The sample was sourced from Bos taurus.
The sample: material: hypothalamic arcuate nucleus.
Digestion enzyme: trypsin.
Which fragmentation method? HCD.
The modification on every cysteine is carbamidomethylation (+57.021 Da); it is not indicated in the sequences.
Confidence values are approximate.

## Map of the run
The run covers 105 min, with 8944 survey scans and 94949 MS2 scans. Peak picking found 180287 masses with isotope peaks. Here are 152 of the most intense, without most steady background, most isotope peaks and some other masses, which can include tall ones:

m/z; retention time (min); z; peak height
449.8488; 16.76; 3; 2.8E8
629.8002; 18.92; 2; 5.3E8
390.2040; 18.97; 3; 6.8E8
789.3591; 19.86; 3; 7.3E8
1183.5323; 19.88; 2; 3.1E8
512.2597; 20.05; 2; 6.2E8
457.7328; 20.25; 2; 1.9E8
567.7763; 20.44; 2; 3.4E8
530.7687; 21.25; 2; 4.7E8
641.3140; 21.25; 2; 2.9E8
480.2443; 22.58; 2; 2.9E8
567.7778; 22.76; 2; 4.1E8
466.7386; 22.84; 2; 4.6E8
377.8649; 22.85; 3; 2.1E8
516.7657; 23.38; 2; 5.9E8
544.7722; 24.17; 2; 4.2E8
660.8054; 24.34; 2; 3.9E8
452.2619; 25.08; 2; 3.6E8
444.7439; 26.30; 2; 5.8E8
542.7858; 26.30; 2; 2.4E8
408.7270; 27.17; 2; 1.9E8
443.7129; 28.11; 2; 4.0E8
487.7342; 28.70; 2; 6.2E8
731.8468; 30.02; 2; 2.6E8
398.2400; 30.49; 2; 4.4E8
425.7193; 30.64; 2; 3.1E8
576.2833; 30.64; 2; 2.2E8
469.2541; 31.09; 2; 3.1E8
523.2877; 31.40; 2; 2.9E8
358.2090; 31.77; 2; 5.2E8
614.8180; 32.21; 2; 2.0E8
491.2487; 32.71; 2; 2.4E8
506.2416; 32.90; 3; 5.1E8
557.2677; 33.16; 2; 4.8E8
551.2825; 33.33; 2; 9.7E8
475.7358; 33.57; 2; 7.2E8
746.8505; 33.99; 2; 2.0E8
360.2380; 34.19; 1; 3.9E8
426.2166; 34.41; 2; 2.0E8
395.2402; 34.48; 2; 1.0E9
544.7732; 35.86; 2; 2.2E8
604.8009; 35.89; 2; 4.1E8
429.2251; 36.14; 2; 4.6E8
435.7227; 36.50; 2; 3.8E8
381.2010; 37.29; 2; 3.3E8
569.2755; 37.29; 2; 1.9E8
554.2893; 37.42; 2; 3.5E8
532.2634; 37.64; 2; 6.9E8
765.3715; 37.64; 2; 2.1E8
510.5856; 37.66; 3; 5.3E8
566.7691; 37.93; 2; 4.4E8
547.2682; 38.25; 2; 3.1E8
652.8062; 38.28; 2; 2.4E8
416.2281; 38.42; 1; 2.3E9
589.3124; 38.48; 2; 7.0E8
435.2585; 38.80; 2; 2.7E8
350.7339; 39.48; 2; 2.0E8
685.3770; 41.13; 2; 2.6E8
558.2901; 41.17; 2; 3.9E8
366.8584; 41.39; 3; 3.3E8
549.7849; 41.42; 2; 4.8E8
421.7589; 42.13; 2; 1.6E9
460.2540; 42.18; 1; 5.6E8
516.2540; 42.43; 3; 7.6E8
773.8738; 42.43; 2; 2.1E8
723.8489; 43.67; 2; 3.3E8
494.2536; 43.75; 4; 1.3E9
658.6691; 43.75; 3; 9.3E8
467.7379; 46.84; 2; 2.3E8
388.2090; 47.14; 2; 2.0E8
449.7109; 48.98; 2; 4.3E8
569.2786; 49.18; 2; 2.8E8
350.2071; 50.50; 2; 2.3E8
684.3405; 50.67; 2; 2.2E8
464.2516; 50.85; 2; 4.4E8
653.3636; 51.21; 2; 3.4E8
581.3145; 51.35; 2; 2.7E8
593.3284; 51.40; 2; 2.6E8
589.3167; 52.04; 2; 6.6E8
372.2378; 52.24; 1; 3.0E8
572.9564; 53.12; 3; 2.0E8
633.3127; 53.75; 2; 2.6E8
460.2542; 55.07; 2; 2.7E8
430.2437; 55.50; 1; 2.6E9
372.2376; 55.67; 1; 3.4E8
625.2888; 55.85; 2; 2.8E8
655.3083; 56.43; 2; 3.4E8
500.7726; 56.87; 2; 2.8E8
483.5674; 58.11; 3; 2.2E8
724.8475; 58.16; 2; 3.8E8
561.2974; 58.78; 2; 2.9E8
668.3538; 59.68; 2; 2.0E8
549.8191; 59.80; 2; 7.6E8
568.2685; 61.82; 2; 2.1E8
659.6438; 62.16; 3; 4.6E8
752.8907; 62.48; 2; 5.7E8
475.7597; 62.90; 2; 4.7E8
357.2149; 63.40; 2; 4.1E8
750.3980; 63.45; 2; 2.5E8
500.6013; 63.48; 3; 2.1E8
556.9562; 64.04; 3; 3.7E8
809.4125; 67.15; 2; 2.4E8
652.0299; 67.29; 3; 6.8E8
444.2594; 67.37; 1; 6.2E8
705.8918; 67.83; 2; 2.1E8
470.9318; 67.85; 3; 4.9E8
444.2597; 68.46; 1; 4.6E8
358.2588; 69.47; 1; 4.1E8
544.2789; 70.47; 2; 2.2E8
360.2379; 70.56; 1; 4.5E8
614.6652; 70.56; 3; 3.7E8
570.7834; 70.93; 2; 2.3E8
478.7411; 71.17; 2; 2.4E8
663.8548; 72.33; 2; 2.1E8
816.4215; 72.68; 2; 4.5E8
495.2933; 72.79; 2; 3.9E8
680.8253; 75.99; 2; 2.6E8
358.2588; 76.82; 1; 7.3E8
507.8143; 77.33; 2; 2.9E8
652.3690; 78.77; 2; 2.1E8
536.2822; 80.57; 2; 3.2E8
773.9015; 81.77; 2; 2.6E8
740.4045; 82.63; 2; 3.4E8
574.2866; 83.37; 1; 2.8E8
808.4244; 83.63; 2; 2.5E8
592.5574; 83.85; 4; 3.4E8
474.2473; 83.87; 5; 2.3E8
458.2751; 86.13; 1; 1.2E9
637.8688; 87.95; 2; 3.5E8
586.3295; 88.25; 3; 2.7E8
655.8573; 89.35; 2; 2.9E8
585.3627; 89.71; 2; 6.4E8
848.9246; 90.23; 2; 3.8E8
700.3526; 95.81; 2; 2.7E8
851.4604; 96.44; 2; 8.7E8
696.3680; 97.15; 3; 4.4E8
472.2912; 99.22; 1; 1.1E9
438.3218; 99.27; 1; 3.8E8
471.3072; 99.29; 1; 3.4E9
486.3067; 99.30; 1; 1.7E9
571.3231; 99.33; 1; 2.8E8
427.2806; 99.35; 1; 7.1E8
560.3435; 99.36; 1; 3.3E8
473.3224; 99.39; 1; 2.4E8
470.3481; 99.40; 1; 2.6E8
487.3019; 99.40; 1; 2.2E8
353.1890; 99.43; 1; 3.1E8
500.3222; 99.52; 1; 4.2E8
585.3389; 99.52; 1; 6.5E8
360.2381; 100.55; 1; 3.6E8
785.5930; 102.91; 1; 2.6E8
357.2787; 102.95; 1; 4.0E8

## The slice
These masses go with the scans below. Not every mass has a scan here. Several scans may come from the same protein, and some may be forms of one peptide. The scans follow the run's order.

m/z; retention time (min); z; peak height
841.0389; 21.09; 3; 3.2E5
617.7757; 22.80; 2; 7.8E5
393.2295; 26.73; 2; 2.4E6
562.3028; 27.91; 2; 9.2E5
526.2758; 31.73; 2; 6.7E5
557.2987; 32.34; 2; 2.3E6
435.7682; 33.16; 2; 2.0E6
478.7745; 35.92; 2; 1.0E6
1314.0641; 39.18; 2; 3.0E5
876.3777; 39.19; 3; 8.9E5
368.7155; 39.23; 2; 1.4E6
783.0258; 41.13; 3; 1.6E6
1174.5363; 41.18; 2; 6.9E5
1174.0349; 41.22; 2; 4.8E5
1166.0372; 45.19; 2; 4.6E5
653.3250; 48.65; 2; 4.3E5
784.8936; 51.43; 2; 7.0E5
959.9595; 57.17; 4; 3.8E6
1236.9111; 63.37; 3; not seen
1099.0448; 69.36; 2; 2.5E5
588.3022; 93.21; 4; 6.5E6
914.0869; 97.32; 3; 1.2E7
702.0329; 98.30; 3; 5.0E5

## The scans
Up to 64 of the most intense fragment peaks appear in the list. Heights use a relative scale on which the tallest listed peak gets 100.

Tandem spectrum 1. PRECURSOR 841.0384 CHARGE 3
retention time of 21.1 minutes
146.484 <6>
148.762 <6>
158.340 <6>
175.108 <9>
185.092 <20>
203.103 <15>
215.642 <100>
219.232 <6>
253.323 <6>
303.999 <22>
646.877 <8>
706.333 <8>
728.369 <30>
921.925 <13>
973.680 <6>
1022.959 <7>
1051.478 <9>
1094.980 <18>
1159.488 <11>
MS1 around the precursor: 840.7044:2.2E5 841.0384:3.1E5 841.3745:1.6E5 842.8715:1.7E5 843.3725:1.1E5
Peptide matches:
1. TTESGSDSESKPEQEAEPQEAAGR at M+1, 90%
Fragment annotation:
146.484 <6> [unknown]
148.762 <6> [unknown]
158.340 <6> [unknown]
175.108 <9> [a2]
185.092 <20> [b2-H2O]
203.103 <15> [b2]
215.642 <100> [unknown]
219.232 <6> [unknown]
253.323 <6> [unknown]
303.999 <22> [unknown]
646.877 <8> [unknown]
706.333 <8> [y13^2+]
728.369 <30> [y7]
921.925 <13> [y17^2+]
973.680 <6> [unknown]
1022.959 <7> [y19^2+]
1051.478 <9> [y20^2+]
1094.980 <18> [y21^2+]
1159.488 <11> [y22^2+]

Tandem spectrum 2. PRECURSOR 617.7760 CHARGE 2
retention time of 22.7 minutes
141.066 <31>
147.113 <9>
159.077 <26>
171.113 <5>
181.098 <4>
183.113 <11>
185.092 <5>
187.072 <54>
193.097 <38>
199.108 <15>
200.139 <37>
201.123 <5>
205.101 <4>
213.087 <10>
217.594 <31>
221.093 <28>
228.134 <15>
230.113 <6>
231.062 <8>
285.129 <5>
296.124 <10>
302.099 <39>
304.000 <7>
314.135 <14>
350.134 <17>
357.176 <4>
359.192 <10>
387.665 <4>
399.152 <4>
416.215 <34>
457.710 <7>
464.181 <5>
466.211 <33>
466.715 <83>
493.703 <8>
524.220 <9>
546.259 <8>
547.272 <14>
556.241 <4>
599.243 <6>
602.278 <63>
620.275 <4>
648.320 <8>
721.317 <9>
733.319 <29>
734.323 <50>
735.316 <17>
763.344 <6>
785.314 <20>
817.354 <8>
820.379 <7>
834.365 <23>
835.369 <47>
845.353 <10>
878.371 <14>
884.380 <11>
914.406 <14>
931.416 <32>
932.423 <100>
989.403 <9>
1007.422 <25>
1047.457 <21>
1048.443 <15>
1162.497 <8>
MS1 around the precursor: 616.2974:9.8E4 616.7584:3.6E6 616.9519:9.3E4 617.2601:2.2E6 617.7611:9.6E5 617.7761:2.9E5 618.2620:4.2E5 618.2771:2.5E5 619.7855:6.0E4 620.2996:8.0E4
Peptide matches:
1. NLEDDTPSESK, 90%
Fragment annotation:
141.066 <31> [unknown]
147.113 <9> [y1]
159.077 <26> [unknown]
171.113 <5> [unknown]
181.098 <4> [unknown]
183.113 <11> [unknown]
185.092 <5> [unknown]
187.072 <54> [unknown]
193.097 <38> [unknown]
199.108 <15> [unknown]
200.139 <37> [a2]
201.123 <5> [unknown]
205.101 <4> [unknown]
213.087 <10> [unknown]
217.594 <31> [unknown]
221.093 <28> [unknown]
228.134 <15> [b2]
230.113 <6> [unknown]
231.062 <8> [unknown]
285.129 <5> [unknown]
296.124 <10> [unknown]
302.099 <39> [unknown]
304.000 <7> [unknown]
314.135 <14> [unknown]
350.134 <17> [unknown]
357.176 <4> [b3]
359.192 <10> [unknown]
387.665 <4> [unknown]
399.152 <4> [unknown]
416.215 <34> [unknown]
457.710 <7> [unknown]
464.181 <5> [unknown]
466.211 <33> [unknown]
466.715 <83> [unknown]
493.703 <8> [unknown]
524.220 <9> [unknown]
546.259 <8> [unknown]
547.272 <14> [y5]
556.241 <4> [unknown]
599.243 <6> [unknown]
602.278 <63> [unknown]
620.275 <4> [unknown]
648.320 <8> [y6]
721.317 <9> [unknown]
733.319 <29> [unknown]
734.323 <50> [unknown]
735.316 <17> [unknown]
763.344 <6> [y7]
785.314 <20> [unknown]
817.354 <8> [unknown]
820.379 <7> [unknown]
834.365 <23> [unknown]
835.369 <47> [unknown]
845.353 <10> [unknown]
878.371 <14> [y8]
884.380 <11> [unknown]
914.406 <14> [unknown]
931.416 <32> [unknown]
932.423 <100> [unknown]
989.403 <9> [y9-H2O]
1007.422 <25> [y9]
1047.457 <21> [unknown]
1048.443 <15> [unknown]
1162.497 <8> [unknown]

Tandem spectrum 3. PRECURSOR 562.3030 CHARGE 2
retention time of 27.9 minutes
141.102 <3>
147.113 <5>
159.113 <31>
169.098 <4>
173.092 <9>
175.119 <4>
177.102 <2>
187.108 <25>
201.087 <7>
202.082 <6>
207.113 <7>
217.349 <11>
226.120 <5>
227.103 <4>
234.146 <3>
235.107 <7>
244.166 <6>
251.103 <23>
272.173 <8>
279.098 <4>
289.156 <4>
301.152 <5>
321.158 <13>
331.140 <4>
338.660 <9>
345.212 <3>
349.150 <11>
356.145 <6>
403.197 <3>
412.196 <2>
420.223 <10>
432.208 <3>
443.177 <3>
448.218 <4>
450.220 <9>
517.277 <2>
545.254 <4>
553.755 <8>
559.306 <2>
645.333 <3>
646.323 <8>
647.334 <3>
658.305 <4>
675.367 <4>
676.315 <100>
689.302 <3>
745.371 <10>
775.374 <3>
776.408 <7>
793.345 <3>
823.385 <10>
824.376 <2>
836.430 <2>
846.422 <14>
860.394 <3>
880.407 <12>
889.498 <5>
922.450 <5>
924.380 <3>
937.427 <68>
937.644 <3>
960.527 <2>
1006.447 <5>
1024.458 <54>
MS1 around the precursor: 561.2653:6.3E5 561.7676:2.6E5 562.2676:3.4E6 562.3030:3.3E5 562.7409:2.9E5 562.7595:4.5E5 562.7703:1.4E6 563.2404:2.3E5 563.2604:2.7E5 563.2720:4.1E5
Peptide matches:
1. YALTGDEVKK, 65%
Fragment annotation:
141.102 <3> [unknown]
147.113 <5> [y1]
159.113 <31> [unknown]
169.098 <4> [unknown]
173.092 <9> [unknown]
175.119 <4> [unknown]
177.102 <2> [unknown]
187.108 <25> [unknown]
201.087 <7> [unknown]
202.082 <6> [unknown]
207.113 <7> [a2]
217.349 <11> [unknown]
226.120 <5> [unknown]
227.103 <4> [unknown]
234.146 <3> [unknown]
235.107 <7> [b2]
244.166 <6> [unknown]
251.103 <23> [unknown]
272.173 <8> [unknown]
279.098 <4> [unknown]
289.156 <4> [unknown]
301.152 <5> [unknown]
321.158 <13> [unknown]
331.140 <4> [unknown]
338.660 <9> [unknown]
345.212 <3> [unknown]
349.150 <11> [unknown]
356.145 <6> [unknown]
403.197 <3> [unknown]
412.196 <2> [unknown]
420.223 <10> [unknown]
432.208 <3> [unknown]
443.177 <3> [unknown]
448.218 <4> [unknown]
450.220 <9> [unknown]
517.277 <2> [unknown]
545.254 <4> [unknown]
553.755 <8> [unknown]
559.306 <2> [unknown]
645.333 <3> [unknown]
646.323 <8> [unknown]
647.334 <3> [unknown]
658.305 <4> [unknown]
675.367 <4> [y6]
676.315 <100> [unknown]
689.302 <3> [unknown]
745.371 <10> [unknown]
775.374 <3> [unknown]
776.408 <7> [y7]
793.345 <3> [unknown]
823.385 <10> [unknown]
824.376 <2> [unknown]
836.430 <2> [unknown]
846.422 <14> [unknown]
860.394 <3> [unknown]
880.407 <12> [unknown]
889.498 <5> [y8]
922.450 <5> [unknown]
924.380 <3> [unknown]
937.427 <68> [unknown]
937.644 <3> [unknown]
960.527 <2> [y9]
1006.447 <5> [unknown]
1024.458 <54> [unknown]
Likely co-fragmented peptide: DYTGEDVTPK, 2+, precursor 562.76. Ions: y2 244.166, b2 279.098, y3 345.212, y5 559.306, y7 745.371, y8 846.422

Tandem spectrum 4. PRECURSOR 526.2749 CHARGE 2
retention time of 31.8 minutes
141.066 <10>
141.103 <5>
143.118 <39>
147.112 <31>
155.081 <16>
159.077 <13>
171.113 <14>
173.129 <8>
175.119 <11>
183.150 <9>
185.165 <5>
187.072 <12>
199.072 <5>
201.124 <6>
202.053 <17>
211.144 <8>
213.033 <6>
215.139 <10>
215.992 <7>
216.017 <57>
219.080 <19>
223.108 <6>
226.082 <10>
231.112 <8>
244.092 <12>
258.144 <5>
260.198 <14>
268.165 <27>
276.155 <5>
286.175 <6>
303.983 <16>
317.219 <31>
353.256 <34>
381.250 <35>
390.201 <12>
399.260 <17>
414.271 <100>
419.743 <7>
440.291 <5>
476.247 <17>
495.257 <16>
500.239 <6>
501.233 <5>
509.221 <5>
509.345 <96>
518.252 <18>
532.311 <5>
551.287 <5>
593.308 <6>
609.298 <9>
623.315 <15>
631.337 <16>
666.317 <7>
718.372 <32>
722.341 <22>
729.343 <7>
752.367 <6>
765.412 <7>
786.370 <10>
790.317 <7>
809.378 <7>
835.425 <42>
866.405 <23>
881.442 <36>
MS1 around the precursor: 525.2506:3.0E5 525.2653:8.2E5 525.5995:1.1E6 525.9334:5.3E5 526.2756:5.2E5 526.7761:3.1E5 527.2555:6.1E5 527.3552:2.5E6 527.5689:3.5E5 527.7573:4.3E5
Peptide matches:
1. AVYSLQNEK, 99%
Fragment annotation:
141.066 <10> [unknown]
141.103 <5> [unknown]
143.118 <39> [a2]
147.112 <31> [y1]
155.081 <16> [unknown]
159.077 <13> [unknown]
171.113 <14> [b2]
173.129 <8> [unknown]
175.119 <11> [unknown]
183.150 <9> [unknown]
185.165 <5> [unknown]
187.072 <12> [unknown]
199.072 <5> [unknown]
201.124 <6> [unknown]
202.053 <17> [unknown]
211.144 <8> [unknown]
213.033 <6> [unknown]
215.139 <10> [unknown]
215.992 <7> [unknown]
216.017 <57> [unknown]
219.080 <19> [unknown]
223.108 <6> [unknown]
226.082 <10> [unknown]
231.112 <8> [unknown]
244.092 <12> [unknown]
258.144 <5> [y2-H2O]
260.198 <14> [unknown]
268.165 <27> [unknown]
276.155 <5> [y2]
286.175 <6> [unknown]
303.983 <16> [unknown]
317.219 <31> [unknown]
353.256 <34> [unknown]
381.250 <35> [unknown]
390.201 <12> [y3]
399.260 <17> [unknown]
414.271 <100> [unknown]
419.743 <7> [unknown]
440.291 <5> [unknown]
476.247 <17> [unknown]
495.257 <16> [unknown]
500.239 <6> [y4-H2O]
501.233 <5> [y4-NH3]
509.221 <5> [unknown]
509.345 <96> [unknown]
518.252 <18> [y4]
532.311 <5> [unknown]
551.287 <5> [unknown]
593.308 <6> [unknown]
609.298 <9> [unknown]
623.315 <15> [unknown]
631.337 <16> [y5]
666.317 <7> [unknown]
718.372 <32> [y6]
722.341 <22> [unknown]
729.343 <7> [unknown]
752.367 <6> [unknown]
765.412 <7> [unknown]
786.370 <10> [unknown]
790.317 <7> [unknown]
809.378 <7> [unknown]
835.425 <42> [unknown]
866.405 <23> [unknown]
881.442 <36> [y7]

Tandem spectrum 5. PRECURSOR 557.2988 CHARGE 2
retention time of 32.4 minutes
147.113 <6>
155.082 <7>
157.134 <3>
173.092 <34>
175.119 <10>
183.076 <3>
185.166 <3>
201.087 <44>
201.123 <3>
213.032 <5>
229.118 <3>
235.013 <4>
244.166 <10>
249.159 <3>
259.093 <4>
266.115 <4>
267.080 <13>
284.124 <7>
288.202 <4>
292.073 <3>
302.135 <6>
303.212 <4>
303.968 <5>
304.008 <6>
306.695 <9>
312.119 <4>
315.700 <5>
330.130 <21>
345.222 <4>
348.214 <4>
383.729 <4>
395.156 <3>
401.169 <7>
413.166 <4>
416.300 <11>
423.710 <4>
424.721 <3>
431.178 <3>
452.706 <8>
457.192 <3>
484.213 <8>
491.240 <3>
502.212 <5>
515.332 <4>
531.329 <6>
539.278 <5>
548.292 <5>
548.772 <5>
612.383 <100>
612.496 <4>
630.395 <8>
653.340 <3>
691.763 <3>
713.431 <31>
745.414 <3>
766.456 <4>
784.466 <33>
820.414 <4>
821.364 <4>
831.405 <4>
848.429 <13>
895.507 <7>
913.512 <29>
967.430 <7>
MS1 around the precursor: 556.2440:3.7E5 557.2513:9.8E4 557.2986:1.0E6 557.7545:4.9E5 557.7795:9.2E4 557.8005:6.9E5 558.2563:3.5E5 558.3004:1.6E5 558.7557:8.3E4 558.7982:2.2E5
Peptide matches:
1. AEEATPVAAVR, 99%
Fragment annotation:
147.113 <6> [unknown]
155.082 <7> [unknown]
157.134 <3> [unknown]
173.092 <34> [a2]
175.119 <10> [y1]
183.076 <3> [b2-H2O]
185.166 <3> [unknown]
201.087 <44> [b2]
201.123 <3> [unknown]
213.032 <5> [unknown]
229.118 <3> [unknown]
235.013 <4> [unknown]
244.166 <10> [unknown]
249.159 <3> [unknown]
259.093 <4> [int EE]
266.115 <4> [unknown]
267.080 <13> [unknown]
284.124 <7> [unknown]
288.202 <4> [unknown]
292.073 <3> [unknown]
302.135 <6> [a3]
303.212 <4> [unknown]
303.968 <5> [unknown]
304.008 <6> [unknown]
306.695 <9> [y6^2+]
312.119 <4> [b3-H2O]
315.700 <5> [unknown]
330.130 <21> [b3]
345.222 <4> [y3]
348.214 <4> [y7-H2O^2+]
383.729 <4> [y8-H2O^2+]
395.156 <3> [unknown]
401.169 <7> [b4]
413.166 <4> [unknown]
416.300 <11> [unknown]
423.710 <4> [unknown]
424.721 <3> [unknown]
431.178 <3> [int EEAT]
452.706 <8> [unknown]
457.192 <3> [unknown]
484.213 <8> [unknown]
491.240 <3> [unknown]
502.212 <5> [b5]
515.332 <4> [y5]
531.329 <6> [unknown]
539.278 <5> [unknown]
548.292 <5> [precursor-H2O^2+]
548.772 <5> [unknown]
612.383 <100> [y6]
612.496 <4> [unknown]
630.395 <8> [unknown]
653.340 <3> [unknown]
691.763 <3> [unknown]
713.431 <31> [y7]
745.414 <3> [unknown]
766.456 <4> [y8-H2O]
784.466 <33> [y8]
820.414 <4> [unknown]
821.364 <4> [unknown]
831.405 <4> [unknown]
848.429 <13> [unknown]
895.507 <7> [y9-H2O]
913.512 <29> [y9]
967.430 <7> [unknown]

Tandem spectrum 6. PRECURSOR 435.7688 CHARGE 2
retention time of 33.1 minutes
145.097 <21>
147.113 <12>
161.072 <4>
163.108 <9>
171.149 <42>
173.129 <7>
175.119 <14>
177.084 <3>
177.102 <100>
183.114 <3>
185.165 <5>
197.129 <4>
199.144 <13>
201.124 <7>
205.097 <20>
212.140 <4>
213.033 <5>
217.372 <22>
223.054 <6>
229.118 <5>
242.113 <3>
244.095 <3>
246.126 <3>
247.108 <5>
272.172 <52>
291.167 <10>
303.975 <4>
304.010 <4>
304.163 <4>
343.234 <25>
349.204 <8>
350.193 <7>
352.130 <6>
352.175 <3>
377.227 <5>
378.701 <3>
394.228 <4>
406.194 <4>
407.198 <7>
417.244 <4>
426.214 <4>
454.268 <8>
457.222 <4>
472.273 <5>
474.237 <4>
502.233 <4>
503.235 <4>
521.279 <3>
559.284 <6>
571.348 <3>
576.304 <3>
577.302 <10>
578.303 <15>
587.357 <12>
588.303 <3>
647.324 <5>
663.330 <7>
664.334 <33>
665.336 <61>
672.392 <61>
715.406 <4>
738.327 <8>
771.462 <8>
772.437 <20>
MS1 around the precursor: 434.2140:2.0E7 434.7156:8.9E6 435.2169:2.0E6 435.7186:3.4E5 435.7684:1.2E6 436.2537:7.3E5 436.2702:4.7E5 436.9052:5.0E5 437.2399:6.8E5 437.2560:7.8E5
Peptide matches:
1. VVTVEPVK, 99%
Fragment annotation:
145.097 <21> [unknown]
147.113 <12> [y1]
161.072 <4> [unknown]
163.108 <9> [unknown]
171.149 <42> [a2]
173.129 <7> [unknown]
175.119 <14> [unknown]
177.084 <3> [unknown]
177.102 <100> [unknown]
183.114 <3> [unknown]
185.165 <5> [unknown]
197.129 <4> [unknown]
199.144 <13> [b2]
201.124 <7> [unknown]
205.097 <20> [unknown]
212.140 <4> [unknown]
213.033 <5> [unknown]
217.372 <22> [unknown]
223.054 <6> [unknown]
229.118 <5> [unknown]
242.113 <3> [unknown]
244.095 <3> [unknown]
246.126 <3> [unknown]
247.108 <5> [unknown]
272.172 <52> [unknown]
291.167 <10> [unknown]
303.975 <4> [unknown]
304.010 <4> [unknown]
304.163 <4> [unknown]
343.234 <25> [y3]
349.204 <8> [unknown]
350.193 <7> [unknown]
352.130 <6> [unknown]
352.175 <3> [unknown]
377.227 <5> [y7-H2O^2+]
378.701 <3> [unknown]
394.228 <4> [unknown]
406.194 <4> [unknown]
407.198 <7> [unknown]
417.244 <4> [unknown]
426.214 <4> [unknown]
454.268 <8> [y4-H2O]
457.222 <4> [unknown]
472.273 <5> [y4]
474.237 <4> [unknown]
502.233 <4> [unknown]
503.235 <4> [unknown]
521.279 <3> [unknown]
559.284 <6> [unknown]
571.348 <3> [y5]
576.304 <3> [unknown]
577.302 <10> [unknown]
578.303 <15> [unknown]
587.357 <12> [unknown]
588.303 <3> [unknown]
647.324 <5> [unknown]
663.330 <7> [unknown]
664.334 <33> [unknown]
665.336 <61> [unknown]
672.392 <61> [y6]
715.406 <4> [unknown]
738.327 <8> [unknown]
771.462 <8> [y7]
772.437 <20> [unknown]

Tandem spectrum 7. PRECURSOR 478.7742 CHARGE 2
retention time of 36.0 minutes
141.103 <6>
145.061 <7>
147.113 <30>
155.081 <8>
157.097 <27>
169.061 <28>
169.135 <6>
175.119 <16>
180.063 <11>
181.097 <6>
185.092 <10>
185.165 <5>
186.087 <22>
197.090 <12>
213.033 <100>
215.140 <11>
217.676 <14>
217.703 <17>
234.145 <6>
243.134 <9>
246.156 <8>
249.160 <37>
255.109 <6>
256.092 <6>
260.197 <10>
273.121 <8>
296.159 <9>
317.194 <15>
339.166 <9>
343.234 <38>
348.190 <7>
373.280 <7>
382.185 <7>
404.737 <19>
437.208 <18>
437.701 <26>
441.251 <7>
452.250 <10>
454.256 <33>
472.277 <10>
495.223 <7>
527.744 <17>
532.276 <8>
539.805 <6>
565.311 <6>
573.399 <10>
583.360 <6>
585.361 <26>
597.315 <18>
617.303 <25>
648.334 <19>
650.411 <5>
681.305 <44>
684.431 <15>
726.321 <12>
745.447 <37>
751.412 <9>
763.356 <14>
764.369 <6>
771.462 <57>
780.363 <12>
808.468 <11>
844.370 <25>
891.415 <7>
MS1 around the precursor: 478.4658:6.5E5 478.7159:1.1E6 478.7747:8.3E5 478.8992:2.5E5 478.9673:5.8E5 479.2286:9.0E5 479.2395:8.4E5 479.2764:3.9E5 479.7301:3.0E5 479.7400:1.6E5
Peptide matches:
1. GQSVLEPVK, 99%
Fragment annotation:
141.103 <6> [unknown]
145.061 <7> [unknown]
147.113 <30> [y1]
155.081 <8> [unknown]
157.097 <27> [unknown]
169.061 <28> [b2-NH3]
169.135 <6> [unknown]
175.119 <16> [unknown]
180.063 <11> [unknown]
181.097 <6> [unknown]
185.092 <10> [unknown]
185.165 <5> [unknown]
186.087 <22> [b2]
197.090 <12> [unknown]
213.033 <100> [unknown]
215.140 <11> [unknown]
217.676 <14> [unknown]
217.703 <17> [unknown]
234.145 <6> [unknown]
243.134 <9> [unknown]
246.156 <8> [unknown]
249.160 <37> [unknown]
255.109 <6> [b3-H2O]
256.092 <6> [b3-NH3]
260.197 <10> [unknown]
273.121 <8> [b3]
296.159 <9> [unknown]
317.194 <15> [unknown]
339.166 <9> [unknown]
343.234 <38> [y3]
348.190 <7> [unknown]
373.280 <7> [unknown]
382.185 <7> [unknown]
404.737 <19> [unknown]
437.208 <18> [unknown]
437.701 <26> [unknown]
441.251 <7> [unknown]
452.250 <10> [unknown]
454.256 <33> [unknown]
472.277 <10> [y4]
495.223 <7> [unknown]
527.744 <17> [unknown]
532.276 <8> [unknown]
539.805 <6> [unknown]
565.311 <6> [unknown]
573.399 <10> [unknown]
583.360 <6> [unknown]
585.361 <26> [y5]
597.315 <18> [unknown]
617.303 <25> [unknown]
648.334 <19> [unknown]
650.411 <5> [unknown]
681.305 <44> [unknown]
684.431 <15> [y6]
726.321 <12> [unknown]
745.447 <37> [unknown]
751.412 <9> [unknown]
763.356 <14> [unknown]
764.369 <6> [unknown]
771.462 <57> [y7]
780.363 <12> [unknown]
808.468 <11> [unknown]
844.370 <25> [unknown]
891.415 <7> [unknown]
Likely co-fragmented peptide: SPPGLCNMYQDGHHAAR, 4+, precursor 478.47. Ions: y1 175.119, b2 185.092, y2 246.156, y3 317.194, b4 339.166, b5 452.250, y4 454.256, y6 648.334, b7 726.321, y7 763.356, y8 891.415

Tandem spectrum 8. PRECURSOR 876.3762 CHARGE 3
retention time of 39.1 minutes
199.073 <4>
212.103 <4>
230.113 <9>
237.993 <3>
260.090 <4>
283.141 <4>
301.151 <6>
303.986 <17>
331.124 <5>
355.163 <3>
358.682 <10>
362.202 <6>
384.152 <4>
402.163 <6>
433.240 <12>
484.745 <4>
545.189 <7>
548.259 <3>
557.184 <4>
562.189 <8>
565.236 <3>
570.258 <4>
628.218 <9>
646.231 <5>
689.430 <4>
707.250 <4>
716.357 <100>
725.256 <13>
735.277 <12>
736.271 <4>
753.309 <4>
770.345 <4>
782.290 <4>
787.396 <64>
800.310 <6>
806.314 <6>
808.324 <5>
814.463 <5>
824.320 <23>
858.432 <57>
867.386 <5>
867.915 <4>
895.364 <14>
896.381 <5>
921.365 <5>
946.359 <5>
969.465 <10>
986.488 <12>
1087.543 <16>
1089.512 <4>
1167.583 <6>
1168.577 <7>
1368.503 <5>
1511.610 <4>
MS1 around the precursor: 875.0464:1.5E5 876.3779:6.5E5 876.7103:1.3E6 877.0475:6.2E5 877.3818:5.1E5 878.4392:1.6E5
Peptide matches:
1. ASGDACYVAGDDADTATQAAPADASGAK, 99%
Fragment annotation:
199.073 <4> [unknown]
212.103 <4> [int TQ-H2O]
230.113 <9> [int TQ]
237.993 <3> [unknown]
260.090 <4> [int SGD]
283.141 <4> [unknown]
301.151 <6> [y7-H2O^2+]
303.986 <17> [unknown]
331.124 <5> [b4]
355.163 <3> [int APAD]
358.682 <10> [y8^2+]
362.202 <6> [y4]
384.152 <4> [b5-H2O]
402.163 <6> [b5]
433.240 <12> [y5]
484.745 <4> [y11-H2O^2+]
545.189 <7> [unknown]
548.259 <3> [y6]
557.184 <4> [unknown]
562.189 <8> [b6]
565.236 <3> [unknown]
570.258 <4> [unknown]
628.218 <9> [unknown]
646.231 <5> [unknown]
689.430 <4> [unknown]
707.250 <4> [b7-H2O]
716.357 <100> [y8]
725.256 <13> [b7]
735.277 <12> [unknown]
736.271 <4> [unknown]
753.309 <4> [unknown]
770.345 <4> [unknown]
782.290 <4> [unknown]
787.396 <64> [y9]
800.310 <6> [unknown]
806.314 <6> [b8-H2O]
808.324 <5> [unknown]
814.463 <5> [unknown]
824.320 <23> [b8]
858.432 <57> [y10]
867.386 <5> [unknown]
867.915 <4> [unknown]
895.364 <14> [b9]
896.381 <5> [unknown]
921.365 <5> [unknown]
946.359 <5> [unknown]
969.465 <10> [y11-NH3]
986.488 <12> [y11]
1087.543 <16> [y12]
1089.512 <4> [unknown]
1167.583 <6> [unknown]
1168.577 <7> [unknown]
1368.503 <5> [b14]
1511.610 <4> [unknown]

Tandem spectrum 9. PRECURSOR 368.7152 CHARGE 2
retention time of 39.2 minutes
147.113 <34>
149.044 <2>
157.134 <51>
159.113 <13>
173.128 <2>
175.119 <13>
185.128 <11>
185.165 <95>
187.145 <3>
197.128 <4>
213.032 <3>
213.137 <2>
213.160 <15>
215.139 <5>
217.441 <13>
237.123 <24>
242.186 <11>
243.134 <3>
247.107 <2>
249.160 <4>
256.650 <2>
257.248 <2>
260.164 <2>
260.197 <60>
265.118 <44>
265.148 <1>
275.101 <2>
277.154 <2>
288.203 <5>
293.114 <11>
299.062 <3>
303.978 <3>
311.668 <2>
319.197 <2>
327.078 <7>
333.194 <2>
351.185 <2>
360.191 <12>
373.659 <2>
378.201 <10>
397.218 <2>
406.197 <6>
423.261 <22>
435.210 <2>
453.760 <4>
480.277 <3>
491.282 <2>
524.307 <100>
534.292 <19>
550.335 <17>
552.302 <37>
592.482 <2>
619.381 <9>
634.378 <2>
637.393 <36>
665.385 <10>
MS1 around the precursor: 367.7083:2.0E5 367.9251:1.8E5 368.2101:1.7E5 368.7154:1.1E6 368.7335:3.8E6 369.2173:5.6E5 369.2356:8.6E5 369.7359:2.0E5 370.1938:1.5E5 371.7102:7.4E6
Peptide matches: unknown

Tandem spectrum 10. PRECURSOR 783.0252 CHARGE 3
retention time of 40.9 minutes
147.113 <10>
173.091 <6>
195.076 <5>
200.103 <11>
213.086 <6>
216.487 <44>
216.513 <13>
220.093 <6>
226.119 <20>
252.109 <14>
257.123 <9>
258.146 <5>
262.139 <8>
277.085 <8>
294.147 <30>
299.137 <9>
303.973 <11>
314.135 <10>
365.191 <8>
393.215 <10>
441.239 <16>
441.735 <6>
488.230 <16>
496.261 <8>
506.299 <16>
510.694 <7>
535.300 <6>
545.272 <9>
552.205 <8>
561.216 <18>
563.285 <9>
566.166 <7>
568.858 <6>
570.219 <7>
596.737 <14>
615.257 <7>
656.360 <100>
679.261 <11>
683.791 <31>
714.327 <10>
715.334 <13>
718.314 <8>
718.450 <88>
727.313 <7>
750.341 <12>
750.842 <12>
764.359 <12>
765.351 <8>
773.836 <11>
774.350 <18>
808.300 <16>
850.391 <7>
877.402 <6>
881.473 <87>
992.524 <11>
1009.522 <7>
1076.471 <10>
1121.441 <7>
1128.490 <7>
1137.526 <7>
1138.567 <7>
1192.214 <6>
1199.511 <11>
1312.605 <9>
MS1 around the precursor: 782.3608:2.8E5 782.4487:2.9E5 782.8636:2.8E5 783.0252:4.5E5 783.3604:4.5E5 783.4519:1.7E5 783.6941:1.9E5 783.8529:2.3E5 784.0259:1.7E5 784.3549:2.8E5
Peptide matches:
1. M[Oxidation]ESSDIETETAQQPQPPSVEK, 90%
Fragment annotation:
147.113 <10> [y1]
173.091 <6> [unknown]
195.076 <5> [unknown]
200.103 <11> [unknown]
213.086 <6> [b2-CH4SO]
216.487 <44> [unknown]
216.513 <13> [unknown]
220.093 <6> [unknown]
226.119 <20> [unknown]
252.109 <14> [unknown]
257.123 <9> [unknown]
258.146 <5> [y2-H2O]
262.139 <8> [unknown]
277.085 <8> [b2]
294.147 <30> [unknown]
299.137 <9> [unknown]
303.973 <11> [unknown]
314.135 <10> [unknown]
365.191 <8> [unknown]
393.215 <10> [unknown]
441.239 <16> [y8^2+]
441.735 <6> [unknown]
488.230 <16> [unknown]
496.261 <8> [y9-H2O^2+]
506.299 <16> [unknown]
510.694 <7> [unknown]
535.300 <6> [unknown]
545.272 <9> [unknown]
552.205 <8> [unknown]
561.216 <18> [unknown]
563.285 <9> [unknown]
566.166 <7> [unknown]
568.858 <6> [unknown]
570.219 <7> [unknown]
596.737 <14> [unknown]
615.257 <7> [b6-CH4SO]
656.360 <100> [y6]
679.261 <11> [b6]
683.791 <31> [unknown]
714.327 <10> [unknown]
715.334 <13> [unknown]
718.314 <8> [unknown]
718.450 <88> [unknown]
727.313 <7> [unknown]
750.341 <12> [unknown]
750.842 <12> [unknown]
764.359 <12> [unknown]
765.351 <8> [unknown]
773.836 <11> [unknown]
774.350 <18> [unknown]
808.300 <16> [b7]
850.391 <7> [unknown]
877.402 <6> [unknown]
881.473 <87> [y8]
992.524 <11> [unknown]
1009.522 <7> [y9]
1076.471 <10> [unknown]
1121.441 <7> [b10-H2O]
1128.490 <7> [unknown]
1137.526 <7> [unknown]
1138.567 <7> [unknown]
1192.214 <6> [unknown]
1199.511 <11> [unknown]
1312.605 <9> [unknown]

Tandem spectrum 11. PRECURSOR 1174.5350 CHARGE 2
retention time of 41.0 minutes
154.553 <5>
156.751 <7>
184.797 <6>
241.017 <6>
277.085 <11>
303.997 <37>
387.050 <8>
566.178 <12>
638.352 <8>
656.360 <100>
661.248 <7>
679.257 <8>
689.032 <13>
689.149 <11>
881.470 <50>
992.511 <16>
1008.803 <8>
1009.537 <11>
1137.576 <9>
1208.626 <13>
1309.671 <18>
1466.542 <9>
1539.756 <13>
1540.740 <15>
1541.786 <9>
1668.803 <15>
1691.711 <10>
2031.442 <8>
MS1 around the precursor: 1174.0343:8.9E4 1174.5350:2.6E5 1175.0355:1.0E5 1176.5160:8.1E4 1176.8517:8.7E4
Peptide matches:
1. M[Oxidation]ESSDIETETAQQPQPPSVEK at M+1, 99%
Fragment annotation:
154.553 <5> [unknown]
156.751 <7> [unknown]
184.797 <6> [unknown]
241.017 <6> [unknown]
277.085 <11> [b2]
303.997 <37> [unknown]
387.050 <8> [unknown]
566.178 <12> [b5]
638.352 <8> [y6-H2O]
656.360 <100> [y6]
661.248 <7> [b6-H2O]
679.257 <8> [b6]
689.032 <13> [unknown]
689.149 <11> [unknown]
881.470 <50> [y8]
992.511 <16> [y9-NH3]
1008.803 <8> [unknown]
1009.537 <11> [y9]
1137.576 <9> [y10]
1208.626 <13> [y11]
1309.671 <18> [y12]
1466.542 <9> [unknown]
1539.756 <13> [y14]
1540.740 <15> [unknown]
1541.786 <9> [unknown]
1668.803 <15> [y15]
1691.711 <10> [b15]
2031.442 <8> [unknown]

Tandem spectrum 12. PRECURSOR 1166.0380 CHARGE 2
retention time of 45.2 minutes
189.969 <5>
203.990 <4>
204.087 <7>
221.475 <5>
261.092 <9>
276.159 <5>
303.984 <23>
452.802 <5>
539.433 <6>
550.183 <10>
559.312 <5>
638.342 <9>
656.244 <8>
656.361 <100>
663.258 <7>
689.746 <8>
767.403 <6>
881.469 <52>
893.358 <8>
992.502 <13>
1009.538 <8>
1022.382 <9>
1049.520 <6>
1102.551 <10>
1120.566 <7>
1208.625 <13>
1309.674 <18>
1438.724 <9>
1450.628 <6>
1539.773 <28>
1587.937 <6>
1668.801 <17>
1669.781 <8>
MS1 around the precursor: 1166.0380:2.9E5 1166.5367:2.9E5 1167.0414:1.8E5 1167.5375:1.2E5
Against scan 10, the neutral mass is about 15.99 Da lighter. The peaks in common include scan 10's y6, y8 and y9. Moved by the same mass: scan 10's b2 to 261.092, b6 to 663.258.
Peptide matches:
1. MESSDIETETAQQPQPPSVEK, 99%
Fragment annotation:
189.969 <5> [unknown]
203.990 <4> [unknown]
204.087 <7> [unknown]
221.475 <5> [unknown]
261.092 <9> [b2]
276.159 <5> [y2]
303.984 <23> [unknown]
452.802 <5> [unknown]
539.433 <6> [unknown]
550.183 <10> [b5]
559.312 <5> [y5]
638.342 <9> [y6-H2O]
656.244 <8> [unknown]
656.361 <100> [y6]
663.258 <7> [b6]
689.746 <8> [unknown]
767.403 <6> [y7-NH3]
881.469 <52> [y8]
893.358 <8> [b8]
992.502 <13> [y9-NH3]
1009.538 <8> [y9]
1022.382 <9> [b9]
1049.520 <6> [unknown]
1102.551 <10> [unknown]
1120.566 <7> [y10-NH3]
1208.625 <13> [y11]
1309.674 <18> [y12]
1438.724 <9> [y13]
1450.628 <6> [b13]
1539.773 <28> [y14]
1587.937 <6> [unknown]
1668.801 <17> [y15]
1669.781 <8> [unknown]

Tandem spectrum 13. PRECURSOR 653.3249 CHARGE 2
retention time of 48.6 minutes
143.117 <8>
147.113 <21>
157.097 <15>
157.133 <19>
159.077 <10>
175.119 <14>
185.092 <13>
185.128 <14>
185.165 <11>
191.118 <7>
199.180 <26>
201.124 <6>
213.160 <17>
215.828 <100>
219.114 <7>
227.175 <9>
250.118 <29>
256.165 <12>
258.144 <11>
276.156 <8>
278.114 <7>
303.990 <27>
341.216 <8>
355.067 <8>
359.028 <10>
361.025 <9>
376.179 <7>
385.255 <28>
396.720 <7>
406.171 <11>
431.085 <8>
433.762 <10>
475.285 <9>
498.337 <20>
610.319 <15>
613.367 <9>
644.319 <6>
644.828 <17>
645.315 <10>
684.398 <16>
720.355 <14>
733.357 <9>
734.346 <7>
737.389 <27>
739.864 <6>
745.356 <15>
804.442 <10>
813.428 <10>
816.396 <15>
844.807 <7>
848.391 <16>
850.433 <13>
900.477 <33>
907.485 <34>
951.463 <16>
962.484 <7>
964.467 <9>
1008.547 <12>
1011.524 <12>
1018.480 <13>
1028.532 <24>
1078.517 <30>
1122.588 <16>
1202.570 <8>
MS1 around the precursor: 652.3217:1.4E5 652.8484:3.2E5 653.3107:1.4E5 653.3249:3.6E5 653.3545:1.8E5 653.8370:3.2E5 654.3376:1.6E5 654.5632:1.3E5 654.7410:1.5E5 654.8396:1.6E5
Peptide matches:
1. NYQSEADIPIR, 99%
Fragment annotation:
143.117 <8> [unknown]
147.113 <21> [unknown]
157.097 <15> [unknown]
157.133 <19> [unknown]
159.077 <10> [unknown]
175.119 <14> [y1]
185.092 <13> [unknown]
185.128 <14> [unknown]
185.165 <11> [unknown]
191.118 <7> [unknown]
199.180 <26> [unknown]
201.124 <6> [unknown]
213.160 <17> [unknown]
215.828 <100> [unknown]
219.114 <7> [unknown]
227.175 <9> [unknown]
250.118 <29> [a2]
256.165 <12> [unknown]
258.144 <11> [unknown]
276.156 <8> [unknown]
278.114 <7> [b2]
303.990 <27> [unknown]
341.216 <8> [unknown]
355.067 <8> [unknown]
359.028 <10> [unknown]
361.025 <9> [unknown]
376.179 <7> [unknown]
385.255 <28> [y3]
396.720 <7> [unknown]
406.171 <11> [b3]
431.085 <8> [unknown]
433.762 <10> [unknown]
475.285 <9> [unknown]
498.337 <20> [y4]
610.319 <15> [unknown]
613.367 <9> [y5]
644.319 <6> [precursor-H2O^2+]
644.828 <17> [unknown]
645.315 <10> [unknown]
684.398 <16> [y6]
720.355 <14> [unknown]
733.357 <9> [unknown]
734.346 <7> [unknown]
737.389 <27> [unknown]
739.864 <6> [unknown]
745.356 <15> [unknown]
804.442 <10> [unknown]
813.428 <10> [unknown]
816.396 <15> [unknown]
844.807 <7> [unknown]
848.391 <16> [unknown]
850.433 <13> [unknown]
900.477 <33> [y8]
907.485 <34> [unknown]
951.463 <16> [unknown]
962.484 <7> [unknown]
964.467 <9> [unknown]
1008.547 <12> [unknown]
1011.524 <12> [unknown]
1018.480 <13> [unknown]
1028.532 <24> [y9]
1078.517 <30> [unknown]
1122.588 <16> [unknown]
1202.570 <8> [unknown]
Likely co-fragmented peptide: ILNCDTITQVK, 2+, precursor 652.85. Ions: y1 147.113, b2 227.175, b3 341.216, y4 475.285, y7 804.442, y9 1078.517

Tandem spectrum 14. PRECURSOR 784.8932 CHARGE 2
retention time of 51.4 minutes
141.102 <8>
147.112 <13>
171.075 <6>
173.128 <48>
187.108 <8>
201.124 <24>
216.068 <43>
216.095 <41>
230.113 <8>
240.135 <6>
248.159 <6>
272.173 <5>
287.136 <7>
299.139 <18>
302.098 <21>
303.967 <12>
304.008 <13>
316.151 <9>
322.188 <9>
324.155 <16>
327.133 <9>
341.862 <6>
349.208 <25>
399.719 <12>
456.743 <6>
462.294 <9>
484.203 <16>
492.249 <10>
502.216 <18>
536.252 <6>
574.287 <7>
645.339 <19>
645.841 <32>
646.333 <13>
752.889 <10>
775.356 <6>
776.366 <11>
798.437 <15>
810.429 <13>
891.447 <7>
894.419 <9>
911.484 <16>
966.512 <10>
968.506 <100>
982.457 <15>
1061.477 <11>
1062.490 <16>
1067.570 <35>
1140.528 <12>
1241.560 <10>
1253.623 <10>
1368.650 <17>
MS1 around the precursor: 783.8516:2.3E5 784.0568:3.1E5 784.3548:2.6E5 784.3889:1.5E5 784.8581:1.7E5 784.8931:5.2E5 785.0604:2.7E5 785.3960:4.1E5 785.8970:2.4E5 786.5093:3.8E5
Peptide matches:
1. SLDGEVGTGQYITTK, 99%
Fragment annotation:
141.102 <8> [unknown]
147.112 <13> [y1]
171.075 <6> [unknown]
173.128 <48> [a2]
187.108 <8> [unknown]
201.124 <24> [b2]
216.068 <43> [unknown]
216.095 <41> [unknown]
230.113 <8> [unknown]
240.135 <6> [unknown]
248.159 <6> [y2]
272.173 <5> [unknown]
287.136 <7> [int TGQ]
299.139 <18> [unknown]
302.098 <21> [int DGE]
303.967 <12> [unknown]
304.008 <13> [unknown]
316.151 <9> [b3]
322.188 <9> [unknown]
324.155 <16> [unknown]
327.133 <9> [unknown]
341.862 <6> [unknown]
349.208 <25> [y3]
399.719 <12> [unknown]
456.743 <6> [unknown]
462.294 <9> [y4]
484.203 <16> [b5-H2O]
492.249 <10> [unknown]
502.216 <18> [b5]
536.252 <6> [unknown]
574.287 <7> [unknown]
645.339 <19> [unknown]
645.841 <32> [unknown]
646.333 <13> [unknown]
752.889 <10> [unknown]
775.356 <6> [unknown]
776.366 <11> [precursor-NH3^2+]
798.437 <15> [unknown]
810.429 <13> [y7]
891.447 <7> [unknown]
894.419 <9> [unknown]
911.484 <16> [y8]
966.512 <10> [unknown]
968.506 <100> [y9]
982.457 <15> [unknown]
1061.477 <11> [unknown]
1062.490 <16> [unknown]
1067.570 <35> [y10]
1140.528 <12> [unknown]
1241.560 <10> [unknown]
1253.623 <10> [y12]
1368.650 <17> [y13]

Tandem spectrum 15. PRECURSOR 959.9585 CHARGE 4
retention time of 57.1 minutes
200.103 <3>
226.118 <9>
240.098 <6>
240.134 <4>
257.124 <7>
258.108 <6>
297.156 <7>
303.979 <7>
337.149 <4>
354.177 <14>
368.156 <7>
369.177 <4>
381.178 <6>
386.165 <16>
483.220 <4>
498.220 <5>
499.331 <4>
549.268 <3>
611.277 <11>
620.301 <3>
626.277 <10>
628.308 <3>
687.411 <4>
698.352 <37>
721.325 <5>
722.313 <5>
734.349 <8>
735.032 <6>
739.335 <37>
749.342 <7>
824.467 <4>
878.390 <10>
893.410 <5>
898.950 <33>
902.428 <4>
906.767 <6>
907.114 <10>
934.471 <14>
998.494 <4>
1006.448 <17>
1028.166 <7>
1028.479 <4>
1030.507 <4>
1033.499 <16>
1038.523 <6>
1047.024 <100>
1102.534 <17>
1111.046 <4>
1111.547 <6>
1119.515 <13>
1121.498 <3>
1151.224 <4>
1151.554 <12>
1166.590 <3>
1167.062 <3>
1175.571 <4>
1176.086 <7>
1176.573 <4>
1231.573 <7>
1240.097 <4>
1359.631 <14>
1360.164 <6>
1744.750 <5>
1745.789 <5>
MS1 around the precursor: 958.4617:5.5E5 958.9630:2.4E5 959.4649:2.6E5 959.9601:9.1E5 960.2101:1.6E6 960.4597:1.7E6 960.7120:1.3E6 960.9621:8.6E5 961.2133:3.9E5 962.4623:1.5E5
Peptide matches:
1. EGAQPGAQPGPEPAAEEQPQAPEQFEEAAAHSTPVRK, 90%
Fragment annotation:
200.103 <3> [int AQ]
226.118 <9> [int QP]
240.098 <6> [b3-H2O]
240.134 <4> [int PAA]
257.124 <7> [int GAQ]
258.108 <6> [b3]
297.156 <7> [int AQP]
303.979 <7> [unknown]
337.149 <4> [unknown]
354.177 <14> [int QPQ]
368.156 <7> [b4-H2O]
369.177 <4> [int EPAA]
381.178 <6> [int PGPE]
386.165 <16> [b4]
483.220 <4> [b5]
498.220 <5> [int PAAEE]
499.331 <4> [y4]
549.268 <3> [int PGPEPA]
611.277 <11> [b7]
620.301 <3> [unknown]
626.277 <10> [int PAAEEQ]
628.308 <3> [unknown]
687.411 <4> [y6]
698.352 <37> [y19^3+]
721.325 <5> [b8-H2O]
722.313 <5> [b8-NH3]
734.349 <8> [unknown]
735.032 <6> [unknown]
739.335 <37> [b8]
749.342 <7> [unknown]
824.467 <4> [y7]
878.390 <10> [unknown]
893.410 <5> [b10]
898.950 <33> [y16^2+]
902.428 <4> [unknown]
906.767 <6> [y25^3+]
907.114 <10> [unknown]
934.471 <14> [y17^2+]
998.494 <4> [y18^2+]
1006.448 <17> [unknown]
1028.166 <7> [unknown]
1028.479 <4> [unknown]
1030.507 <4> [unknown]
1033.499 <16> [y29^3+]
1038.523 <6> [y19-NH3^2+]
1047.024 <100> [y19^2+]
1102.534 <17> [y20-NH3^2+]
1111.046 <4> [y20^2+]
1111.547 <6> [y20^2+ iso1]
1119.515 <13> [b12]
1121.498 <3> [unknown]
1151.224 <4> [y33^3+]
1151.554 <12> [y33^3+ iso1]
1166.590 <3> [unknown]
1167.062 <3> [y21-NH3^2+]
1175.571 <4> [y21^2+]
1176.086 <7> [unknown]
1176.573 <4> [unknown]
1231.573 <7> [y22-NH3^2+]
1240.097 <4> [y22^2+]
1359.631 <14> [unknown]
1360.164 <6> [unknown]
1744.750 <5> [b18]
1745.789 <5> [unknown]

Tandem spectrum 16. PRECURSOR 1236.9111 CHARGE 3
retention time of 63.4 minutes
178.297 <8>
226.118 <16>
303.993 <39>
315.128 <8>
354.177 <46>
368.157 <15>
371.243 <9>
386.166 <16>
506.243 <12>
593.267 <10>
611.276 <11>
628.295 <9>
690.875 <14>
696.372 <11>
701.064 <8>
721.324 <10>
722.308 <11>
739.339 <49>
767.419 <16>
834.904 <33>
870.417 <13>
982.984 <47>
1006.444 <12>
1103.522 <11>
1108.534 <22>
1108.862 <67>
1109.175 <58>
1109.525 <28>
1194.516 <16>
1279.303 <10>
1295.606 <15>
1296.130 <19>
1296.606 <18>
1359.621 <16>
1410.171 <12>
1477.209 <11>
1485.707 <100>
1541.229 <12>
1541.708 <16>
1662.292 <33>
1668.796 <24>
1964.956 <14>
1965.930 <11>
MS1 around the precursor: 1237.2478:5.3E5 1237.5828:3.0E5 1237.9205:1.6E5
Compared with scan 15, the neutral mass is about 128.09 Da lighter. Shared peaks include scan 15's b4, b7 and b8. Shifted by that mass, divided by the ion's charge: scan 15's y4 to 371.243 (y3 here), y7 to 696.372 (y6 here), y16^2+ to 834.904 (y15^2+ here), y17^2+ to 870.417 (y16^2+ here), y19^2+ to 982.984 (y18^2+ here).
Peptide matches:
1. EGAQPGAQPGPEPAAEEQPQAPEQFEEAAAHSTPVR, 90%
Fragment annotation:
178.297 <8> [unknown]
226.118 <16> [int QP]
303.993 <39> [unknown]
315.128 <8> [unknown]
354.177 <46> [int QPQ]
368.157 <15> [b4-H2O]
371.243 <9> [y3]
386.166 <16> [b4]
506.243 <12> [unknown]
593.267 <10> [b7-H2O]
611.276 <11> [b7]
628.295 <9> [unknown]
690.875 <14> [unknown]
696.372 <11> [y6]
701.064 <8> [unknown]
721.324 <10> [b8-H2O]
722.308 <11> [b8-NH3]
739.339 <49> [b8]
767.419 <16> [y7]
834.904 <33> [y15^2+]
870.417 <13> [y16^2+]
982.984 <47> [y18^2+]
1006.444 <12> [unknown]
1103.522 <11> [unknown]
1108.534 <22> [unknown]
1108.862 <67> [unknown]
1109.175 <58> [unknown]
1109.525 <28> [unknown]
1194.516 <16> [unknown]
1279.303 <10> [unknown]
1295.606 <15> [y24^2+]
1296.130 <19> [unknown]
1296.606 <18> [unknown]
1359.621 <16> [unknown]
1410.171 <12> [unknown]
1477.209 <11> [y28-NH3^2+]
1485.707 <100> [y28^2+]
1541.229 <12> [y29-NH3^2+]
1541.708 <16> [unknown]
1662.292 <33> [y32^2+]
1668.796 <24> [y15]
1964.956 <14> [y18]
1965.930 <11> [unknown]

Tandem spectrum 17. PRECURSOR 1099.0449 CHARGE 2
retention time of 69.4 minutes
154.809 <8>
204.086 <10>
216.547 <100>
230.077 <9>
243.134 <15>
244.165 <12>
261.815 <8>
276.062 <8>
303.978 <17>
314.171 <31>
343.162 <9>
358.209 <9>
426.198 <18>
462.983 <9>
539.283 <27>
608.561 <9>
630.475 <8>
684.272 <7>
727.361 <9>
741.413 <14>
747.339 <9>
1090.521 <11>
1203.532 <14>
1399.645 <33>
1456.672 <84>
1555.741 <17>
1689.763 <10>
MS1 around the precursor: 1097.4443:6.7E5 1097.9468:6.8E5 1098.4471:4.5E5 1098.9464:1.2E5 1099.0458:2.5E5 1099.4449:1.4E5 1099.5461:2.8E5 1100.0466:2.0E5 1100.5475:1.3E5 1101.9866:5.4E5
Peptide matches:
1. LEALSQVGPVNENVMEENPK, 90%
Fragment annotation:
154.809 <8> [unknown]
204.086 <10> [unknown]
216.547 <100> [unknown]
230.077 <9> [unknown]
243.134 <15> [b2]
244.165 <12> [y2]
261.815 <8> [unknown]
276.062 <8> [unknown]
303.978 <17> [unknown]
314.171 <31> [b3]
343.162 <9> [int VNE]
358.209 <9> [y3]
426.198 <18> [unknown]
462.983 <9> [unknown]
539.283 <27> [unknown]
608.561 <9> [unknown]
630.475 <8> [unknown]
684.272 <7> [unknown]
727.361 <9> [unknown]
741.413 <14> [b7]
747.339 <9> [y6]
1090.521 <11> [precursor-NH3^2+]
1203.532 <14> [y10]
1399.645 <33> [y12]
1456.672 <84> [y13]
1555.741 <17> [y14]
1689.763 <10> [unknown]

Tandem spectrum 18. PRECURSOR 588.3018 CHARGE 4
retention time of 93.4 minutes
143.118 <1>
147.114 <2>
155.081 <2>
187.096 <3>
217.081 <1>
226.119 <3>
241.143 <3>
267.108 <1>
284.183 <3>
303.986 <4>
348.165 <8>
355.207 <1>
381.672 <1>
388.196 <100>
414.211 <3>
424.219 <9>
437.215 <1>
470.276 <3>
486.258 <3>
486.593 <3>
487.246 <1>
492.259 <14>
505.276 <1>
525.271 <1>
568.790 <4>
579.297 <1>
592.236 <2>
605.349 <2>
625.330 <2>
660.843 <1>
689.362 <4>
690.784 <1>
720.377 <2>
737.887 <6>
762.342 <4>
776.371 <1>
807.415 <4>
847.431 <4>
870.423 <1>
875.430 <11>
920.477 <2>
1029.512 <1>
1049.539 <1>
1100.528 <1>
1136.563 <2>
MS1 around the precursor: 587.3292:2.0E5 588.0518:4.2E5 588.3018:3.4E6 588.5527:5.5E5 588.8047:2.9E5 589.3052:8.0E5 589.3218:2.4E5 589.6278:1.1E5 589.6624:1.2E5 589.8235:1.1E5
Peptide matches: none found

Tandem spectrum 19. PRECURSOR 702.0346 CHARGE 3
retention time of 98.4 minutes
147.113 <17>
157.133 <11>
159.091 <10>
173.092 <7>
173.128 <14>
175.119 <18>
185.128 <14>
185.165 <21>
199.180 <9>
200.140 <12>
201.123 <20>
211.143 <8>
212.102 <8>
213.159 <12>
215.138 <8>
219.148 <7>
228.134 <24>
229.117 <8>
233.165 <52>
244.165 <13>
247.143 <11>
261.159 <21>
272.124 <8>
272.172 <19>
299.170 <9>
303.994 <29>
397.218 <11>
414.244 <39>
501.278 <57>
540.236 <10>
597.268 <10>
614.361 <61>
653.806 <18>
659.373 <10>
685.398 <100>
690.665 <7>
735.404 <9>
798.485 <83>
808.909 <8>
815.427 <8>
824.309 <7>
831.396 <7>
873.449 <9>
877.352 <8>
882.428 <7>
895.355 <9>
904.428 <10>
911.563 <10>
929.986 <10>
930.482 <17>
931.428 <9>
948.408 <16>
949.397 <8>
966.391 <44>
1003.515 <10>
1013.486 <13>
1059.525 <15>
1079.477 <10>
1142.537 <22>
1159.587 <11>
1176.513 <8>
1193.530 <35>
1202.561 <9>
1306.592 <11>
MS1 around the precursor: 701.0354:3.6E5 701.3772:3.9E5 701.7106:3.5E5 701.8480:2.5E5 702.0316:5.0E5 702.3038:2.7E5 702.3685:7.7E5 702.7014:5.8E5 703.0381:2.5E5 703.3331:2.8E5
Peptide matches:
1. GFGGAM[Oxidation]TDAAALNILALSPAAR, 99%
Fragment annotation:
147.113 <17> [unknown]
157.133 <11> [int AL-CO]
159.091 <10> [unknown]
173.092 <7> [unknown]
173.128 <14> [int LS-CO]
175.119 <18> [y1]
185.128 <14> [int AL]
185.165 <21> [unknown]
199.180 <9> [unknown]
200.140 <12> [int LN-CO]
201.123 <20> [int LS]
211.143 <8> [unknown]
212.102 <8> [unknown]
213.159 <12> [unknown]
215.138 <8> [unknown]
219.148 <7> [unknown]
228.134 <24> [int LN]
229.117 <8> [unknown]
233.165 <52> [unknown]
244.165 <13> [unknown]
247.143 <11> [unknown]
261.159 <21> [unknown]
272.124 <8> [unknown]
272.172 <19> [unknown]
299.170 <9> [y6-NH3^2+]
303.994 <29> [unknown]
397.218 <11> [y4-NH3]
414.244 <39> [y4]
501.278 <57> [y5]
540.236 <10> [unknown]
597.268 <10> [unknown]
614.361 <61> [y6]
653.806 <18> [unknown]
659.373 <10> [unknown]
685.398 <100> [y7]
690.665 <7> [unknown]
735.404 <9> [unknown]
798.485 <83> [y8]
808.909 <8> [unknown]
815.427 <8> [unknown]
824.309 <7> [b9]
831.396 <7> [unknown]
873.449 <9> [unknown]
877.352 <8> [b10-H2O]
882.428 <7> [unknown]
895.355 <9> [b10]
904.428 <10> [unknown]
911.563 <10> [y9]
929.986 <10> [unknown]
930.482 <17> [unknown]
931.428 <9> [unknown]
948.408 <16> [unknown]
949.397 <8> [unknown]
966.391 <44> [b11]
1003.515 <10> [unknown]
1013.486 <13> [unknown]
1059.525 <15> [unknown]
1079.477 <10> [b12]
1142.537 <22> [unknown]
1159.587 <11> [unknown]
1176.513 <8> [b13-NH3]
1193.530 <35> [b13]
1202.561 <9> [unknown]
1306.592 <11> [b14]

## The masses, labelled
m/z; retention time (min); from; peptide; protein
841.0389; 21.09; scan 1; TTESGSDSESKPEQEAEPQEAAGR at M+1; EPB41L3
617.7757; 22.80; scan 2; NLEDDTPSESK; ZNF638
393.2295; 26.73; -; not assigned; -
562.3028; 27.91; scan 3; YALTGDEVKK (uncertain); RPS4, if the peptide is right
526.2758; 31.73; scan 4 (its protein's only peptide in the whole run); AVYSLQNEK; PLSCR4 (rests on one peptide)
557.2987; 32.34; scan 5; AEEATPVAAVR; EPB41L3
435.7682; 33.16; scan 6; VVTVEPVK; ZNF638
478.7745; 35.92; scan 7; GQSVLEPVK; ZNF638
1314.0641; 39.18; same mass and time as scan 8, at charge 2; ASGDACYVAGDDADTATQAAPADASGAK; EPB41L3
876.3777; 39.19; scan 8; ASGDACYVAGDDADTATQAAPADASGAK; EPB41L3
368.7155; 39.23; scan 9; not assigned; -
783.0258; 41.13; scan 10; M[Oxidation]ESSDIETETAQQPQPPSVEK; EPB41L3
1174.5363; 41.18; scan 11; M[Oxidation]ESSDIETETAQQPQPPSVEK at M+1; EPB41L3
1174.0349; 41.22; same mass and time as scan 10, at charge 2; M[Oxidation]ESSDIETETAQQPQPPSVEK; EPB41L3
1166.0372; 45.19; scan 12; MESSDIETETAQQPQPPSVEK; EPB41L3
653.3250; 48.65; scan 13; NYQSEADIPIR; ZNF638
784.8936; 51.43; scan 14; SLDGEVGTGQYITTK; a variant or close relative of EPB41L3
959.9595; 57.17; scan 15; EGAQPGAQPGPEPAAEEQPQAPEQFEEAAAHSTPVRK; EPB41L3
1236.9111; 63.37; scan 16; EGAQPGAQPGPEPAAEEQPQAPEQFEEAAAHSTPVR; EPB41L3
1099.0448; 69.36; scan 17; LEALSQVGPVNENVMEENPK; ZNF638
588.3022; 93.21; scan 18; not assigned; -
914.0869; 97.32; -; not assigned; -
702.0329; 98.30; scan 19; GFGGAM[Oxidation]TDAAALNILALSPAAR; GBA1

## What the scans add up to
- Scans 1, 5, 8, 10, 11, 12, 14, 15 and 16: 7 peptides of Protein 4.1 (EPB41L3, A0AAA9SIM5) or of its close relatives.
- Scans 2, 6, 7, 13 and 17: 5 peptides of Zinc finger protein 638 (ZNF638, A0AAA9TB71). These scans cover residues 441-449, 511-521, 780-790, 1955-1974 and 2001-2008 of its 2108 residues.